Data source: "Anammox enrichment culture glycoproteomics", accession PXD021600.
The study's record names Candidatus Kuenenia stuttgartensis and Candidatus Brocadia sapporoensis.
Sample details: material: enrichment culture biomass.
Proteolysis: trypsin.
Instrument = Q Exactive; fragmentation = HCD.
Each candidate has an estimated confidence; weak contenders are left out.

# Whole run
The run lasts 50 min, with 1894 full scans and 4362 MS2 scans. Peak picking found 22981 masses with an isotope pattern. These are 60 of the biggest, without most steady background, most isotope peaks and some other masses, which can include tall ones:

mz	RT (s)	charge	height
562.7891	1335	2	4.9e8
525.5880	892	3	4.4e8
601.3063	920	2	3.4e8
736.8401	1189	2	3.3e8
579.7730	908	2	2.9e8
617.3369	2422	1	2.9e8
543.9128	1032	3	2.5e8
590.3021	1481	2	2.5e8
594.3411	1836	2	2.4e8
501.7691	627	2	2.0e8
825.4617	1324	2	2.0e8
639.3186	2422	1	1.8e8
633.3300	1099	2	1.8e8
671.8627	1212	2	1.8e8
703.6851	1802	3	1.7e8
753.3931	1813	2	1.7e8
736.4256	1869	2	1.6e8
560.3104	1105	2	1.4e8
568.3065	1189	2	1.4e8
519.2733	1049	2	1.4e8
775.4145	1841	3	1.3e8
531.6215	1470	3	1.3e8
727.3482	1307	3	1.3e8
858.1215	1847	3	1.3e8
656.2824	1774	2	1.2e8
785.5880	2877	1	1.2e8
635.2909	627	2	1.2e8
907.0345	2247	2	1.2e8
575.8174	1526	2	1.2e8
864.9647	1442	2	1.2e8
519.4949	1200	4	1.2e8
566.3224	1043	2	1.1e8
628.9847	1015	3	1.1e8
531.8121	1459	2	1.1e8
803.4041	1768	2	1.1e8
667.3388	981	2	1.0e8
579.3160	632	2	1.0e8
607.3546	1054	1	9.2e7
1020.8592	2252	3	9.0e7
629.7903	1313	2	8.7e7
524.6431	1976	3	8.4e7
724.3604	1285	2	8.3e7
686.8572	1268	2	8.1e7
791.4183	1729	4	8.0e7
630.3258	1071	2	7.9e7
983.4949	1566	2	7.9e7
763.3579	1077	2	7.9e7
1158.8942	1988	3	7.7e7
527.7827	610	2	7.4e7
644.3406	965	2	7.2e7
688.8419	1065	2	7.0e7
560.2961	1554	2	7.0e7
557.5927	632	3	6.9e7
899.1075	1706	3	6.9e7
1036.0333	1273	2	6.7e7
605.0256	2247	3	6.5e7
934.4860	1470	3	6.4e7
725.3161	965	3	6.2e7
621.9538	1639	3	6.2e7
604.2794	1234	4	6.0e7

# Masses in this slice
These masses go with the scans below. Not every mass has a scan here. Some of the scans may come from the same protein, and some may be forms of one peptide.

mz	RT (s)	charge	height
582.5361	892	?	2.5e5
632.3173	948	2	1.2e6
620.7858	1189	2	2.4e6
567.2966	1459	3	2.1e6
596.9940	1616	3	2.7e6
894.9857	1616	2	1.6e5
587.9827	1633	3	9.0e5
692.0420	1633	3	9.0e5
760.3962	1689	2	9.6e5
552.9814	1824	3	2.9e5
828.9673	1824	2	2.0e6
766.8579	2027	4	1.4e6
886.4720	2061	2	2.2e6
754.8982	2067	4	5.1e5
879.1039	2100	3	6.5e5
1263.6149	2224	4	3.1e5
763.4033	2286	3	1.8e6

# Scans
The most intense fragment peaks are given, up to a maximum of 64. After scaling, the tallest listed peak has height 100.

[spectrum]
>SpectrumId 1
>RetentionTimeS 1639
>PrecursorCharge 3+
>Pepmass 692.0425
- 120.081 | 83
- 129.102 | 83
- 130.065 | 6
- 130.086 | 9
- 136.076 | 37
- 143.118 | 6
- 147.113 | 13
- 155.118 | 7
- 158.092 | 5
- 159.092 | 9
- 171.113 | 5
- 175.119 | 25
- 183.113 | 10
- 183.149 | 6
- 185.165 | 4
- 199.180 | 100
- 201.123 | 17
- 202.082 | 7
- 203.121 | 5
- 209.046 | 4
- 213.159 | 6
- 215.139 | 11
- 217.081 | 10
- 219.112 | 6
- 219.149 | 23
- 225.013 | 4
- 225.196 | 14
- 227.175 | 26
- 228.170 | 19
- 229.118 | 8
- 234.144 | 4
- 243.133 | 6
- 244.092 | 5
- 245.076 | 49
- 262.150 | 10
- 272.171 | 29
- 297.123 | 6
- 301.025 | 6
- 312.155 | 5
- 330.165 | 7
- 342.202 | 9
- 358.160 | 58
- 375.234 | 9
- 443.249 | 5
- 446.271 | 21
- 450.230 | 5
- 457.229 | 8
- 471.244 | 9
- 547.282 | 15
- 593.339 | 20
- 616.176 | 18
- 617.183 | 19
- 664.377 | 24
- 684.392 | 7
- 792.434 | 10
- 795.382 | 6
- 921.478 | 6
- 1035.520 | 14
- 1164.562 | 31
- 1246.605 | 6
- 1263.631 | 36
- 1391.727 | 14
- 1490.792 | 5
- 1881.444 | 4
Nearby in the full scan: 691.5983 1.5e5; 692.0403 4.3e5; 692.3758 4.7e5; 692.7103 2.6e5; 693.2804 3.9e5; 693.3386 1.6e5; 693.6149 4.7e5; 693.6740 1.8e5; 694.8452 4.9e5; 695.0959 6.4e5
Candidate peptides: {"IIDEIVKVENEQAFALSR": "99%"}
From: cysteine synthase (cysK, Q1Q2R6, Kuenenia stuttgartiensis)
Fragment ions:
Imm-F: 120.081
y1-NH3: 158.092
y1: 175.119
int LS-H2O: 183.113
int IV-CO: 185.165
a2: 199.180
int LS: 201.123
int IV: 213.159
int EI-CO: 215.139
int DE-CO: 217.081
int AF: 219.112
b2: 227.175
int VK: 228.170
int ID: 229.118
int EI: 243.133
int EN: 244.092
int DE: 245.076
y2: 262.150
b3: 342.202
int IDE: 358.160
y3: 375.234
a4: 443.249
y4: 446.271
int DEIV: 457.229
b4: 471.244
y5: 593.339
y6: 664.377
y7: 792.434
y8: 921.478
y9: 1035.520
y10: 1164.562
y11-NH3: 1246.605
y11: 1263.631
y12: 1391.727
y13: 1490.792

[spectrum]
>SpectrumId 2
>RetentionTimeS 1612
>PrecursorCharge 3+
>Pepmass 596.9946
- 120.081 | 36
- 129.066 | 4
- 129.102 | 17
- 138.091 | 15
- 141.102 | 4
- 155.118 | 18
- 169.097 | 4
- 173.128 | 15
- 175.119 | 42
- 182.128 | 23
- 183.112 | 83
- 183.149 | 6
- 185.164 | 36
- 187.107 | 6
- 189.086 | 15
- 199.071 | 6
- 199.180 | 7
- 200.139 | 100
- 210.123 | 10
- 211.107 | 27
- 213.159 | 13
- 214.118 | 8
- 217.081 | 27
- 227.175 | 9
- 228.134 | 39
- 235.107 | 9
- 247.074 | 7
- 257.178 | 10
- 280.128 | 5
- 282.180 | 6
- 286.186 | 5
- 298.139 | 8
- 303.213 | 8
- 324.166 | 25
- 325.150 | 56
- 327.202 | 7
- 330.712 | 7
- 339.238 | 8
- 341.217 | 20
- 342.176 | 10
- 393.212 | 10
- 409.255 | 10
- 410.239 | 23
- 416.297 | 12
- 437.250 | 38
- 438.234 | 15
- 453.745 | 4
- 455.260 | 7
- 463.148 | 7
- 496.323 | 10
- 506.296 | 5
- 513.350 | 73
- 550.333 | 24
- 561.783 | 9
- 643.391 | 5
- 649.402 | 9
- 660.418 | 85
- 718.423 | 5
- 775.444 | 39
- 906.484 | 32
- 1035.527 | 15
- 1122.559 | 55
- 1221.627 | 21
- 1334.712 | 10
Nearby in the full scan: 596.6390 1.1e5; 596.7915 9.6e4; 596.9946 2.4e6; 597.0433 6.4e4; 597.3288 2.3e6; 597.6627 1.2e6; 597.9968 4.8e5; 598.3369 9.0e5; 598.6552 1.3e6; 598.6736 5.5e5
Candidate peptides: {"QVNILVSEMDFPLKR": "99%"}
From: Corrinoid/iron-sulfur protein small subunit (acsD, Q1PYX6, Kuenenia stuttgartiensis)
Fragment ions:
Imm-F: 120.081
int VS-H2O: 169.097
y1: 175.119
int LV-CO: 185.164
int VS: 187.107
int SE-CO: 189.086
int SE-H2O: 199.071
int IL-CO: 199.180
a2: 200.139
b2-H2O: 210.123
b2-NH3: 211.107
int LV: 213.159
int VN: 214.118
int SE: 217.081
int IL: 227.175
b2: 228.134
int MD: 247.074
y4(2+): 257.178
y2-NH3: 286.186
y2: 303.213
b3-H2O: 324.166
b3-NH3: 325.150
int VNI: 327.202
y5(2+): 330.712
int PLK: 339.238
int NIL: 341.217
b3: 342.176
y3: 416.297
b4-H2O: 437.250
b4-NH3: 438.234
y7(2+): 453.745
b4: 455.260
int SEMD: 463.148
y4-NH3: 496.323
y4: 513.350
b5-H2O: 550.333
y9(2+): 561.783
y5-NH3: 643.391
b6-H2O: 649.402
y5: 660.418
y6: 775.444
y7: 906.484
y8: 1035.527
y9: 1122.559
y10: 1221.627
y11: 1334.712

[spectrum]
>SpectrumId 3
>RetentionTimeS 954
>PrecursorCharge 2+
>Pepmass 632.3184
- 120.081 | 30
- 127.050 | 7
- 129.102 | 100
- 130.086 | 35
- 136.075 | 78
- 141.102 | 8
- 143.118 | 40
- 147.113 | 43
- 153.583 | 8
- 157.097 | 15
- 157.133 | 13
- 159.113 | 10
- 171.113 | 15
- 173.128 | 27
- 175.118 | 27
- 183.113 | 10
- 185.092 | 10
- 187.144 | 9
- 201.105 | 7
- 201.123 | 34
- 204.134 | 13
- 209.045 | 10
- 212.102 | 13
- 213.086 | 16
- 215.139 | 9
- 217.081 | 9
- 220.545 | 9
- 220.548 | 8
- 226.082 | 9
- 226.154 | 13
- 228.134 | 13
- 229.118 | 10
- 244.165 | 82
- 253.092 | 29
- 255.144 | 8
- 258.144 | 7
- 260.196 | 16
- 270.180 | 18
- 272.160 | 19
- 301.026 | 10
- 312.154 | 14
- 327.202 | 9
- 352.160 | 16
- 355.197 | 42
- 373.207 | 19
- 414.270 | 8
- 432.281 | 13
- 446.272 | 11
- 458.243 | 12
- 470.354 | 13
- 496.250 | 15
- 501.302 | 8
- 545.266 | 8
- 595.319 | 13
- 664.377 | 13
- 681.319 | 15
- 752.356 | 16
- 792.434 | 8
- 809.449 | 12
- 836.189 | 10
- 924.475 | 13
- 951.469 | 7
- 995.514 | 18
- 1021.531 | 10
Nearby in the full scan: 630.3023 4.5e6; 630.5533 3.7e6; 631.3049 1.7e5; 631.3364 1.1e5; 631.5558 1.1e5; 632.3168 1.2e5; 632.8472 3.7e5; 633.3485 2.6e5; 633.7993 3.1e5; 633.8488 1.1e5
Compared with scan 1, this peptide measures about 810.48 Da lighter. Shared peaks include scan 1's y1, y4, y6 and y7.
Candidate peptides: {"VENEQAFALSR": "90%"}
From: cysteine synthase (cysK, Q1Q2R6, Kuenenia stuttgartiensis)
Fragment ions:
Imm-F: 120.081
y1: 175.118
a2: 201.123
b2: 229.118
y4: 446.272
y6: 664.377
y7: 792.434

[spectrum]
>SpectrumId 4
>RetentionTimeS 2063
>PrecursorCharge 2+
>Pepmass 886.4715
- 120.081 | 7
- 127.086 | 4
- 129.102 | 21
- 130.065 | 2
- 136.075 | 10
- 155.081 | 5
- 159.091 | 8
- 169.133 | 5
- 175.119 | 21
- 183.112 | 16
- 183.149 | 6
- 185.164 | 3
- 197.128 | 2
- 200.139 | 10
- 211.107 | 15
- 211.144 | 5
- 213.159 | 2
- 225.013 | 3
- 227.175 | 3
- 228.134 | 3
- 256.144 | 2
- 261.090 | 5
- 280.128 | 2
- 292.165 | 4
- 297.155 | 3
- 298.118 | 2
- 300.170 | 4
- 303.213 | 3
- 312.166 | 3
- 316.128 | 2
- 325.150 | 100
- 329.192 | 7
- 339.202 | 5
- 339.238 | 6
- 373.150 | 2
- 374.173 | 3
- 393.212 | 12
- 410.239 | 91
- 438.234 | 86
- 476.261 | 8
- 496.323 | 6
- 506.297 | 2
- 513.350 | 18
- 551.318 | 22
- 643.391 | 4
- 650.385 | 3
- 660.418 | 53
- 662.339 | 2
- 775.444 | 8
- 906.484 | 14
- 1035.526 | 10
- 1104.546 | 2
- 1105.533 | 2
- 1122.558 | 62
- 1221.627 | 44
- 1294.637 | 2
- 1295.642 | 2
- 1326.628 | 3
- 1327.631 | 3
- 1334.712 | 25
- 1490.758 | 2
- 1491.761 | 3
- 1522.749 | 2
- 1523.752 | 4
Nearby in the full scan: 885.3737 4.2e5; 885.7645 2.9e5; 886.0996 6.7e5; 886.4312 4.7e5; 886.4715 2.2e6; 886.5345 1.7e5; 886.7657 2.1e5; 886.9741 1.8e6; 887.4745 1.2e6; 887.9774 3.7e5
Against scan 2, this peptide measures about 17.03 Da lighter. Recurring here: scan 2's y4, y5, y6, y7, y8, y9, y10 and y11. Moved by the same mass: that scan's b2 to 211.107, b3 to 325.150, b4 to 438.234.
Candidate peptides: {"[-17.0265]-QVNILVSEMDFPLKR": "99%"}
From: Corrinoid/iron-sulfur protein small subunit (acsD, Q1PYX6, Kuenenia stuttgartiensis)
Fragment ions:
Imm-F: 120.081
y1: 175.119
a2: 183.112
int PL-CO: 183.149
int LV-CO: 185.164
int NI-CO: 200.139
b2: 211.107
int PL: 211.144
int LV: 213.159
int IL: 227.175
int NI: 228.134
int EM: 261.090
a3: 297.155
y2: 303.213
b3: 325.150
int PLK: 339.238
a4: 410.239
b4: 438.234
y4-NH3: 496.323
y4: 513.350
b5: 551.318
y5-NH3: 643.391
b6: 650.385
y5: 660.418
y6: 775.444
y7: 906.484
y8: 1035.526
y9-H2O: 1104.546
y9-NH3: 1105.533
y9: 1122.558
y10: 1221.627
y11: 1334.712

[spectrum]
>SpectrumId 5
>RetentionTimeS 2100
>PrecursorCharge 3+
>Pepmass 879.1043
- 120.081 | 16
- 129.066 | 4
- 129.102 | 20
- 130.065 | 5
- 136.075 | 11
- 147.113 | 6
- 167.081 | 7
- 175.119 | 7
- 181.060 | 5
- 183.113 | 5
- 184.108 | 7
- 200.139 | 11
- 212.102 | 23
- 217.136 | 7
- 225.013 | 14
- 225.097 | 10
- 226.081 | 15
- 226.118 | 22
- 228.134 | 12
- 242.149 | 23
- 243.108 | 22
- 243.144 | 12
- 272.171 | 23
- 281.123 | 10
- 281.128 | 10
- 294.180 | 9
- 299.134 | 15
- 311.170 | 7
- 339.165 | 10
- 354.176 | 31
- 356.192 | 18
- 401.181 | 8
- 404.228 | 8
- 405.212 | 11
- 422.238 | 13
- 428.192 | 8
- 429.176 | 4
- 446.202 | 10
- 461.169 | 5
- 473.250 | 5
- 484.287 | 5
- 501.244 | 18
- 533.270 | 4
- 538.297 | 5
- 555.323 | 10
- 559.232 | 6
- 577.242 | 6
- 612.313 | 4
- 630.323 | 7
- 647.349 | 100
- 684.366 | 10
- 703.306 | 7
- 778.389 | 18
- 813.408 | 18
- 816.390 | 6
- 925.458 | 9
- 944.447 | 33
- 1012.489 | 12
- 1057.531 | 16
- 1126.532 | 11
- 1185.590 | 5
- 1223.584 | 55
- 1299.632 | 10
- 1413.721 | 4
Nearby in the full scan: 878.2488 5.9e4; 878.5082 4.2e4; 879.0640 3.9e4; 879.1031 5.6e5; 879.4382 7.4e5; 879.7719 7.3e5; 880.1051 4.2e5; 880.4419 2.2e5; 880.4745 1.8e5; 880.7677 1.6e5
Candidate peptides: {"GAINKAEEMLQNIPNSFMPQQFK": "99%"}
From: cysteine synthase (cysK, Q1Q2R6, Kuenenia stuttgartiensis)
Fragment ions:
Imm-F: 120.081
b2: 129.066
y1-H2O: 129.102
y1: 147.113
int PN-CO: 184.108
int KA: 200.139
int PN: 212.102
int PQ: 226.118
int IN: 228.134
b3: 242.149
int QN: 243.108
int NK: 243.144
int PNS-H2O: 281.123
y2: 294.180
int PNS: 299.134
b4-NH3: 339.165
int PQQ: 354.176
b4: 356.192
y3-H2O: 404.228
y3-NH3: 405.212
y3: 422.238
int PNSF: 446.202
int AEEM: 461.169
b5: 484.287
int PQQF: 501.244
y4-NH3: 533.270
b6-NH3: 538.297
b6: 555.323
int PNSFM: 577.242
y5-NH3: 630.323
y5: 647.349
b7: 684.366
y6: 778.389
b8: 813.408
y7: 925.458
b9: 944.447
y8: 1012.489
b10: 1057.531
y9: 1126.532
b11: 1185.590
y10: 1223.584
b12: 1299.632

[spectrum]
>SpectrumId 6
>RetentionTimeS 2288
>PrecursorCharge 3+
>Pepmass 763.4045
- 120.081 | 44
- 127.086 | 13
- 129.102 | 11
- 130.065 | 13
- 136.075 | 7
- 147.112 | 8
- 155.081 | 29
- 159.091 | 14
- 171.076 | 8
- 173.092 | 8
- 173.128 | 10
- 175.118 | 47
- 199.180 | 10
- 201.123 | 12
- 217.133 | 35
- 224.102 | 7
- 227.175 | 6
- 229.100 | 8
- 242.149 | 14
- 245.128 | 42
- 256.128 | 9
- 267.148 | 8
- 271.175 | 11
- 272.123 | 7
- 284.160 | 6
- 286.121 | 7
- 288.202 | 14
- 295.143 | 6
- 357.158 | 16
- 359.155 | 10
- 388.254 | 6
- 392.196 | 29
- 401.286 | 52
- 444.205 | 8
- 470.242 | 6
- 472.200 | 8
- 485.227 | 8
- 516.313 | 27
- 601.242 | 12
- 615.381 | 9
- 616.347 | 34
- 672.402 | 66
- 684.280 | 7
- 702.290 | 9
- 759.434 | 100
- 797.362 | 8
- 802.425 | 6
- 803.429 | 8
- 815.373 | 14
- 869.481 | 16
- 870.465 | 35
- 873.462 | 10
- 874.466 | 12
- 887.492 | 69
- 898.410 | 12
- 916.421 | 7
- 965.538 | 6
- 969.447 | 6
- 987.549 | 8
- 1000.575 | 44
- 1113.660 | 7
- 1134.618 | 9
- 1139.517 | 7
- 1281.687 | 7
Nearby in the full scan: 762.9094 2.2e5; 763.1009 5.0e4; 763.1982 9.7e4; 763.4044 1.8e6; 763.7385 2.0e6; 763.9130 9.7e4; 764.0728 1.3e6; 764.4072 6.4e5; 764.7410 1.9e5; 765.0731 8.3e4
Candidate peptides: {"GPMWETITATSLLQSGVDIIR": "99%"}
From: Corrinoid/iron-sulfur protein small subunit (acsD, Q1PYX6, Kuenenia stuttgartiensis)
Fragment ions:
a2: 127.086
b2: 155.081
Imm-W: 159.091
int TA: 173.092
int SL-CO: 173.128
y1: 175.118
int LL-CO: 199.180
int SL: 201.123
int LL: 227.175
int PM: 229.100
int LQ: 242.149
y2-NH3: 271.175
int GVD: 272.123
b3: 286.121
y2: 288.202
int SGVD: 359.155
y3: 401.286
a4: 444.205
b4: 472.200
y4: 516.313
b5: 601.242
y5: 615.381
y6: 672.402
b6-H2O: 684.280
b6: 702.290
y7: 759.434
b7-H2O: 797.362
b7: 815.373
y8-H2O: 869.481
y8-NH3: 870.465
y8: 887.492
b8-H2O: 898.410
b8: 916.421
b9-H2O: 969.447
y9: 1000.575
y10: 1113.660

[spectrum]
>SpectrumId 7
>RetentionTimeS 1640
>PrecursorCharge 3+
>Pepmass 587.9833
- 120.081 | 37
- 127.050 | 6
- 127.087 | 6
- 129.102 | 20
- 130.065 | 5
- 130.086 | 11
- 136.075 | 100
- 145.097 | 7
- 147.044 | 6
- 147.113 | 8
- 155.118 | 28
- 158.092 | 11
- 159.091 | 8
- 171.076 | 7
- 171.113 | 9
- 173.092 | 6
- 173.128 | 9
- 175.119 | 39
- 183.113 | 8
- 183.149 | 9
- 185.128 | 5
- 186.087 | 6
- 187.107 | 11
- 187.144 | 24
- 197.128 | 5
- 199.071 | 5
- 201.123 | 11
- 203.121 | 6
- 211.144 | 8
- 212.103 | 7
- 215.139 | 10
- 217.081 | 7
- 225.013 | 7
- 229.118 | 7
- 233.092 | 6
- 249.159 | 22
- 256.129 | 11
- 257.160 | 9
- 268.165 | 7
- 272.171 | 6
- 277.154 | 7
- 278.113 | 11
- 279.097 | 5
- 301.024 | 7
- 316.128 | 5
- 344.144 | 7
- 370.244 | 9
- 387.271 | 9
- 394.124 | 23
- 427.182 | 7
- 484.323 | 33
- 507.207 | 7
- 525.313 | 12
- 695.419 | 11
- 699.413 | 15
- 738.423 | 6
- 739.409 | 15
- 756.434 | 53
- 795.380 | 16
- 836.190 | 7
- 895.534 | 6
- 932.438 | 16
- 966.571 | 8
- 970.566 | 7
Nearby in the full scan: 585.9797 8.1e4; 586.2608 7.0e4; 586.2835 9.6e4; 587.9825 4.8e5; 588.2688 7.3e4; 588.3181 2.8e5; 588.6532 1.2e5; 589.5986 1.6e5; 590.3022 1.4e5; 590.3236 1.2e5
Candidate peptides: {"IYDDITATIGNTPLVR": "99%"}
From: cysteine synthase (cysK, Q1Q2R6, Kuenenia stuttgartiensis)
Fragment ions:
Imm-Y: 136.075
int TA-CO: 145.097
y1-NH3: 158.092
int IG: 171.113
int TA: 173.092
y1: 175.119
int PL-CO: 183.149
int IT-CO: 187.144
int IT-H2O: 197.128
int DI-CO: 201.123
int PL: 211.144
int IT: 215.139
int DI: 229.118
a2: 249.159
y2-NH3: 257.160
b2: 277.154
int YD: 279.097
int DDI: 344.144
y3-NH3: 370.244
y3: 387.271
int YDD: 394.124
y4: 484.323
b4: 507.207
y6: 699.413
y7-H2O: 738.423
y7-NH3: 739.409
y7: 756.434
y9: 970.566

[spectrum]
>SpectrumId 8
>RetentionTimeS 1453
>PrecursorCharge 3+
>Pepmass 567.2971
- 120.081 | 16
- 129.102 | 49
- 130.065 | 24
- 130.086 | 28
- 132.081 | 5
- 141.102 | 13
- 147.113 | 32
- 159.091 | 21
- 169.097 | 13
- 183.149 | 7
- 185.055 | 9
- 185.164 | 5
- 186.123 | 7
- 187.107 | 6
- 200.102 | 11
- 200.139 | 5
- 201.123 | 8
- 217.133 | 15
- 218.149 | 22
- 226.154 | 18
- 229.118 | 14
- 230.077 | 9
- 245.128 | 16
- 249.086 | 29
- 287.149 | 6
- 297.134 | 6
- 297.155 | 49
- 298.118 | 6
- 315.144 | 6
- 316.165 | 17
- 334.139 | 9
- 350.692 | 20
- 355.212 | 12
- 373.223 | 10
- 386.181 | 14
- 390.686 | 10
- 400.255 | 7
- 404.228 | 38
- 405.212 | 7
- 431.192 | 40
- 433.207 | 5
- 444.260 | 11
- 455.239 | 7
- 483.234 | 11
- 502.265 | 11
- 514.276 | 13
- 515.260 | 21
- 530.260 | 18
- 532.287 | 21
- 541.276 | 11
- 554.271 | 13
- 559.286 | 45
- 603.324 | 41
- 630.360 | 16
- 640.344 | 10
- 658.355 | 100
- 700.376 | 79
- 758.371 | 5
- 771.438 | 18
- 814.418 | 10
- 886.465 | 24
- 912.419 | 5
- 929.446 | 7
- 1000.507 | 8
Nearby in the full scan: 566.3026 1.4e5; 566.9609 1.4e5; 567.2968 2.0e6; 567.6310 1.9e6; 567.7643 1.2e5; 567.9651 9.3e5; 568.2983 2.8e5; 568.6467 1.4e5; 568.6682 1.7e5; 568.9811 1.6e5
Candidate peptides: {"KPFADVLDNPAQWAK": "99%"}
From: Corrinoid/iron-sulfur protein small subunit (acsD, Q1PYX6, Kuenenia stuttgartiensis)
Fragment ions:
Imm-F: 120.081
y1-H2O: 129.102
y1-NH3: 130.086
int PA-CO: 141.102
y1: 147.113
Imm-W: 159.091
int PA: 169.097
int AQ: 200.102
y2-H2O: 200.139
y2-NH3: 201.123
int PF-CO: 217.133
y2: 218.149
b2: 226.154
int LD: 229.118
int DN: 230.077
int PF: 245.128
int QW-CO: 287.149
int PAQ: 297.155
int QW: 315.144
int PFA: 316.165
int FAD: 334.139
y6(2+): 350.692
b3-H2O: 355.212
b3: 373.223
int AQW: 386.181
y3: 404.228
int PFAD: 431.192
int FADV: 433.207
b4: 444.260
int PAQW: 483.234
y4-H2O: 514.276
y4-NH3: 515.260
int PFADV: 530.260
y4: 532.287
b5-H2O: 541.276
int PAQWA: 554.271
b5: 559.286
y5: 603.324
a6: 630.360
b6-H2O: 640.344
b6: 658.355
y6: 700.376
b7: 771.438
y7: 814.418
b8: 886.465
y8-NH3: 912.419
y8: 929.446
b9: 1000.507

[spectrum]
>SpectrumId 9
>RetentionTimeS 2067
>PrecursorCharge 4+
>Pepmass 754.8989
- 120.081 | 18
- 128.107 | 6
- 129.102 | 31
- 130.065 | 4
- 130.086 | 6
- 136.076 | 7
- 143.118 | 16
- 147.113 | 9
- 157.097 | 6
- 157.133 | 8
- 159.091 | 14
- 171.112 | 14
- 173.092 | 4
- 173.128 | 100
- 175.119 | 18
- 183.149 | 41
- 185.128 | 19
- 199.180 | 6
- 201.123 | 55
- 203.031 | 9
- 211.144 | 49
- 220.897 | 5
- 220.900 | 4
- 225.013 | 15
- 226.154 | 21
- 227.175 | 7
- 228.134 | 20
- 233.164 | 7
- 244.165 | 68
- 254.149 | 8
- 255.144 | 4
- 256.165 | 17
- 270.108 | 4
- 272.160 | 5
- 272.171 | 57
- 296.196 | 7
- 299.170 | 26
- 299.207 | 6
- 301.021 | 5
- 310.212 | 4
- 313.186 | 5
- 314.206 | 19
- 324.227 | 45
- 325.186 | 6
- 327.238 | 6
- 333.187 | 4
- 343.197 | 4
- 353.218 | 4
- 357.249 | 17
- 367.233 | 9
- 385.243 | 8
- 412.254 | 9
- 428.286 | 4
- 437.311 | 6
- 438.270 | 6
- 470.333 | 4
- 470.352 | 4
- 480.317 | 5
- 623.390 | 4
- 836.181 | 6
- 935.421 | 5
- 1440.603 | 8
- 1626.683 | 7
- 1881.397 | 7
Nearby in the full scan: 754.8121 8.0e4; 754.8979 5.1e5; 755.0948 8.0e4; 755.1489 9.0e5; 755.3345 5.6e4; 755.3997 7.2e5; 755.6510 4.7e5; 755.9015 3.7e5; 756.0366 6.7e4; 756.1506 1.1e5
Candidate peptides: {"SILAAVGVPLIIWGC[+57.0215]EHDEKDNEILPK": "90%"}
From: Corrinoid/iron-sulfur protein small subunit (acsD, Q1PYX6, Kuenenia stuttgartiensis)
Fragment ions:
y1-H2O: 129.102
y1-NH3: 130.086
y1: 147.113
Imm-W: 159.091
a2: 173.128
b2: 201.123
y2-H2O: 226.154
int AVG: 228.134
y2: 244.165
int GVP: 254.149
int LAA: 256.165
b3-H2O: 296.196
int AAVG: 299.170
int VPL: 310.212
b3: 314.206
int PLI: 324.227
int VGVP: 353.218
y3: 357.249
b4-H2O: 367.233
b4: 385.243
int PLII: 437.311
b5-H2O: 438.270
y4: 470.333
int PLIIW: 623.390
y15(2+): 935.421

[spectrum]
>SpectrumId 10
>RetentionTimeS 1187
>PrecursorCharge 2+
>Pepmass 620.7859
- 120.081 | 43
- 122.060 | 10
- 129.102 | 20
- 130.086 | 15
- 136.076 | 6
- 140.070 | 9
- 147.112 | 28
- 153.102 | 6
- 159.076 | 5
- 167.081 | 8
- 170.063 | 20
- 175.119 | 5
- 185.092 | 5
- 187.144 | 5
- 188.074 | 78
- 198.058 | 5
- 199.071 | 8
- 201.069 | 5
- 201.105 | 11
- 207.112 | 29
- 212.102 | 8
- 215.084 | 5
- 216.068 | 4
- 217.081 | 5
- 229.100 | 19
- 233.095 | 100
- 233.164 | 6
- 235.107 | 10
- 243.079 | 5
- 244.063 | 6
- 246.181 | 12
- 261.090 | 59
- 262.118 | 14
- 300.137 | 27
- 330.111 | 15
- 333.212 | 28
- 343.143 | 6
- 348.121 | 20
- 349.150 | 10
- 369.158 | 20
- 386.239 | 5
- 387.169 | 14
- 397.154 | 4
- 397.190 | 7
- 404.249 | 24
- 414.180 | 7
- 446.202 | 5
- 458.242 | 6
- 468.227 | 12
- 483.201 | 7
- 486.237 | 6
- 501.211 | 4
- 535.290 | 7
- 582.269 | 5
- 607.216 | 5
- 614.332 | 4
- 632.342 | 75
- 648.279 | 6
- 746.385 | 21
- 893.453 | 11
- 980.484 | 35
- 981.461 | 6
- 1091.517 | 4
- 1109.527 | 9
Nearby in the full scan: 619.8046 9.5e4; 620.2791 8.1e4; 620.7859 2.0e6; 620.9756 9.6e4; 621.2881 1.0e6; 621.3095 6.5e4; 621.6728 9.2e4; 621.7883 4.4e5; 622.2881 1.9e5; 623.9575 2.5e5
Candidate peptides: {"MESFNPMASVK": "99%"}
From: cysteine synthase (cysK, Q1Q2R6, Kuenenia stuttgartiensis)
Fragment ions:
Imm-F: 120.081
y1-H2O: 129.102
y1-NH3: 130.086
y1: 147.112
int AS: 159.076
int ES-H2O: 199.071
int PM-CO: 201.105
int SF-CO: 207.112
int NP: 212.102
int ES: 217.081
int PM: 229.100
a2: 233.095
int SF: 235.107
b2-H2O: 243.079
y2: 246.181
b2: 261.090
int FN: 262.118
int PMA: 300.137
b3-H2O: 330.111
y3: 333.212
int NPM: 343.143
b3: 348.121
int SFN: 349.150
y4-H2O: 386.239
int PMAS: 387.169
y4: 404.249
int NPMA: 414.180
int SFNP: 446.202
int PMASV: 486.237
y5: 535.290
y6-H2O: 614.332
y6: 632.342
y7: 746.385
y8: 893.453
y9: 980.484
y10-H2O: 1091.517
y10: 1109.527

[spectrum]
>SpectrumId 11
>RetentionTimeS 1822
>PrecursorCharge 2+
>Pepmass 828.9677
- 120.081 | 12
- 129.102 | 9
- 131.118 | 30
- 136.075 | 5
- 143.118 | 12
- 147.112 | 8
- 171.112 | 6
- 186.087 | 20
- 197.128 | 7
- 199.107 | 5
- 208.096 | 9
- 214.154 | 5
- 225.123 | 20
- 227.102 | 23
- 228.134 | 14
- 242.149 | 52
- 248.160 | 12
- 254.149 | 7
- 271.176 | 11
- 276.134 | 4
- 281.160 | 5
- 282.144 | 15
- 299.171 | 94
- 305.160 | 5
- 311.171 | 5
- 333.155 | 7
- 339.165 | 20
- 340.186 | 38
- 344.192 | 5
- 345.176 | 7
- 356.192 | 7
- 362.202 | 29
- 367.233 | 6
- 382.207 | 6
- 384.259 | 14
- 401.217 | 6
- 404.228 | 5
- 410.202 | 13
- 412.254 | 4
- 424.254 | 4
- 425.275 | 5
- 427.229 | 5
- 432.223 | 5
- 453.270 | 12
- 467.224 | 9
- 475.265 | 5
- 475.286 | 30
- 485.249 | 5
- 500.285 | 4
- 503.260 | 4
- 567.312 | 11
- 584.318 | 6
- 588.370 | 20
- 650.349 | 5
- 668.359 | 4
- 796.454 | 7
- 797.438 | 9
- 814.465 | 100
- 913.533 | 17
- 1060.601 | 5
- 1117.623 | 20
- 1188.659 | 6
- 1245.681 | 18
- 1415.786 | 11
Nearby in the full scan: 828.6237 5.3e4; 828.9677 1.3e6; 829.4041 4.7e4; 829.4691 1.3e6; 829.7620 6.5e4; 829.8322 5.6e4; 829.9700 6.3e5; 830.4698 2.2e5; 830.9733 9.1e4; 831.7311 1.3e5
Candidate peptides: {"IQGLGAGFVPEILNTK": "99%"}
From: cysteine synthase (cysK, Q1Q2R6, Kuenenia stuttgartiensis)
Fragment ions:
Imm-F: 120.081
y1-H2O: 129.102
int GL-CO: 143.118
y1: 147.112
int GL: 171.112
int QG: 186.087
int VP: 197.128
int PE-CO: 199.107
a2: 214.154
b2-NH3: 225.123
int PE: 227.102
int LN: 228.134
b2: 242.149
y2: 248.160
a3: 271.176
int AGF: 276.134
b3-H2O: 281.160
b3-NH3: 282.144
b3: 299.171
int GAGF: 333.155
int PEI: 340.186
y3-H2O: 344.192
y3-NH3: 345.176
int QGLG: 356.192
y3: 362.202
a4: 384.259
int GFVP: 401.217
b4: 412.254
int PEIL: 453.270
y4: 475.286
int PEILN: 567.312
y5: 588.370
int PEILNT: 668.359
y7-H2O: 796.454
y7-NH3: 797.438
y7: 814.465
y8: 913.533
y9: 1060.601
y10: 1117.623
y11: 1188.659
y12: 1245.681
y14: 1415.786

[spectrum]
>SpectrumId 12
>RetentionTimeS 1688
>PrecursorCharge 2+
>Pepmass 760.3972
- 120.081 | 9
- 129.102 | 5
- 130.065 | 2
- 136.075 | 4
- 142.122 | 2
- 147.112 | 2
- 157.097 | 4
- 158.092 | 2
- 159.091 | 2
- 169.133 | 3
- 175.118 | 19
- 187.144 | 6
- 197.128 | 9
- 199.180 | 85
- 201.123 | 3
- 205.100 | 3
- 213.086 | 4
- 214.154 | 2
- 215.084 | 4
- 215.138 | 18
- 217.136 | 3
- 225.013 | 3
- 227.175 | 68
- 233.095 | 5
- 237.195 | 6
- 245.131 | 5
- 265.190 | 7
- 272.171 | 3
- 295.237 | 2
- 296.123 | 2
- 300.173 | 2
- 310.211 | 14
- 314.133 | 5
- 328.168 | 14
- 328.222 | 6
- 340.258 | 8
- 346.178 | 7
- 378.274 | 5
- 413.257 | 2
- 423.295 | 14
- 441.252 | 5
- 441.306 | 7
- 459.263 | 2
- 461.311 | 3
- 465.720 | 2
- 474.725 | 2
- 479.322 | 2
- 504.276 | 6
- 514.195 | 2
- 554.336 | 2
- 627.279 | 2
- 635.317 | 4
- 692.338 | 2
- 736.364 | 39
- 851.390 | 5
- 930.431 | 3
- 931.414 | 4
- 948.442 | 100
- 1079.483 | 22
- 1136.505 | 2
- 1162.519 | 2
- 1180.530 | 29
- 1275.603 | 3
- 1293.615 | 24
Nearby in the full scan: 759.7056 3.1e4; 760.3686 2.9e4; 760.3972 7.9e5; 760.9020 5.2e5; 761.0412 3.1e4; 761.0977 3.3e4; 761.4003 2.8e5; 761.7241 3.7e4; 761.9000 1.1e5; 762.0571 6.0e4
Candidate peptides: {"LILTMPDTMSLER": "99%"}
From: cysteine synthase (cysK, Q1Q2R6, Kuenenia stuttgartiensis)
Fragment ions:
y1-NH3: 158.092
y1: 175.118
int LT-CO: 187.144
int LT-H2O: 197.128
a2: 199.180
int SL: 201.123
int TM-CO: 205.100
int PD: 213.086
int TM-H2O: 215.084
int LT: 215.138
b2: 227.175
int TM: 233.095
int PDT-H2O: 296.123
int ILT-H2O: 310.211
int PDT: 314.133
int LTM-H2O: 328.168
int ILT: 328.222
b3: 340.258
int LTM: 346.178
b4-H2O: 423.295
b4: 441.306
int ILTM: 459.263
y8-H2O(2+): 465.720
y8(2+): 474.725
y4: 504.276
b5-H2O: 554.336
y5: 635.317
y6: 736.364
y7: 851.390
y8-H2O: 930.431
y8-NH3: 931.414
y8: 948.442
y9: 1079.483
y10-H2O: 1162.519
y10: 1180.530
y11-H2O: 1275.603
y11: 1293.615

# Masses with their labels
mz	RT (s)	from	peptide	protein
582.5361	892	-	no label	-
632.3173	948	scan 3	VENEQAFALSR	cysK
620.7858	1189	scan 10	MESFNPMASVK	cysK
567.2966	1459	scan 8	KPFADVLDNPAQWAK	acsD
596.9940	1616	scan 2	QVNILVSEMDFPLKR	acsD
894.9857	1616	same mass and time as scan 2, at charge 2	QVNILVSEMDFPLKR	acsD
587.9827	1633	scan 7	IYDDITATIGNTPLVR	cysK
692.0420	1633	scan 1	IIDEIVKVENEQAFALSR	cysK
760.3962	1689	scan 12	LILTMPDTMSLER	cysK
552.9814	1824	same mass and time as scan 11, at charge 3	IQGLGAGFVPEILNTK	cysK
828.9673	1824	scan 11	IQGLGAGFVPEILNTK	cysK
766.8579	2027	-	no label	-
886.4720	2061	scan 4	[-17.0265]-QVNILVSEMDFPLKR	acsD
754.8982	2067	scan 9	SILAAVGVPLIIWGC[+57.0215]EHDEKDNEILPK	acsD
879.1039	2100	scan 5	GAINKAEEMLQNIPNSFMPQQFK	cysK
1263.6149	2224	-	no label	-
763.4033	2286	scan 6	GPMWETITATSLLQSGVDIIR	acsD

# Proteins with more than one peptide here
- Scans 1, 3, 5, 7, 10, 11 and 12: 7 peptides of cysteine synthase (cysK, Q1Q2R6, Kuenenia stuttgartiensis). These scans cover residues 4-19, 35-45, 91-103, 125-147 and 221-254 of its 309 residues.
- Scans 2, 4, 6, 8 and 9: 4 peptides of Corrinoid/iron-sulfur protein small subunit (acsD, Q1PYX6, Kuenenia stuttgartiensis). These scans cover residues 74-88, 123-149, 196-210 and 280-300 of its 318 residues.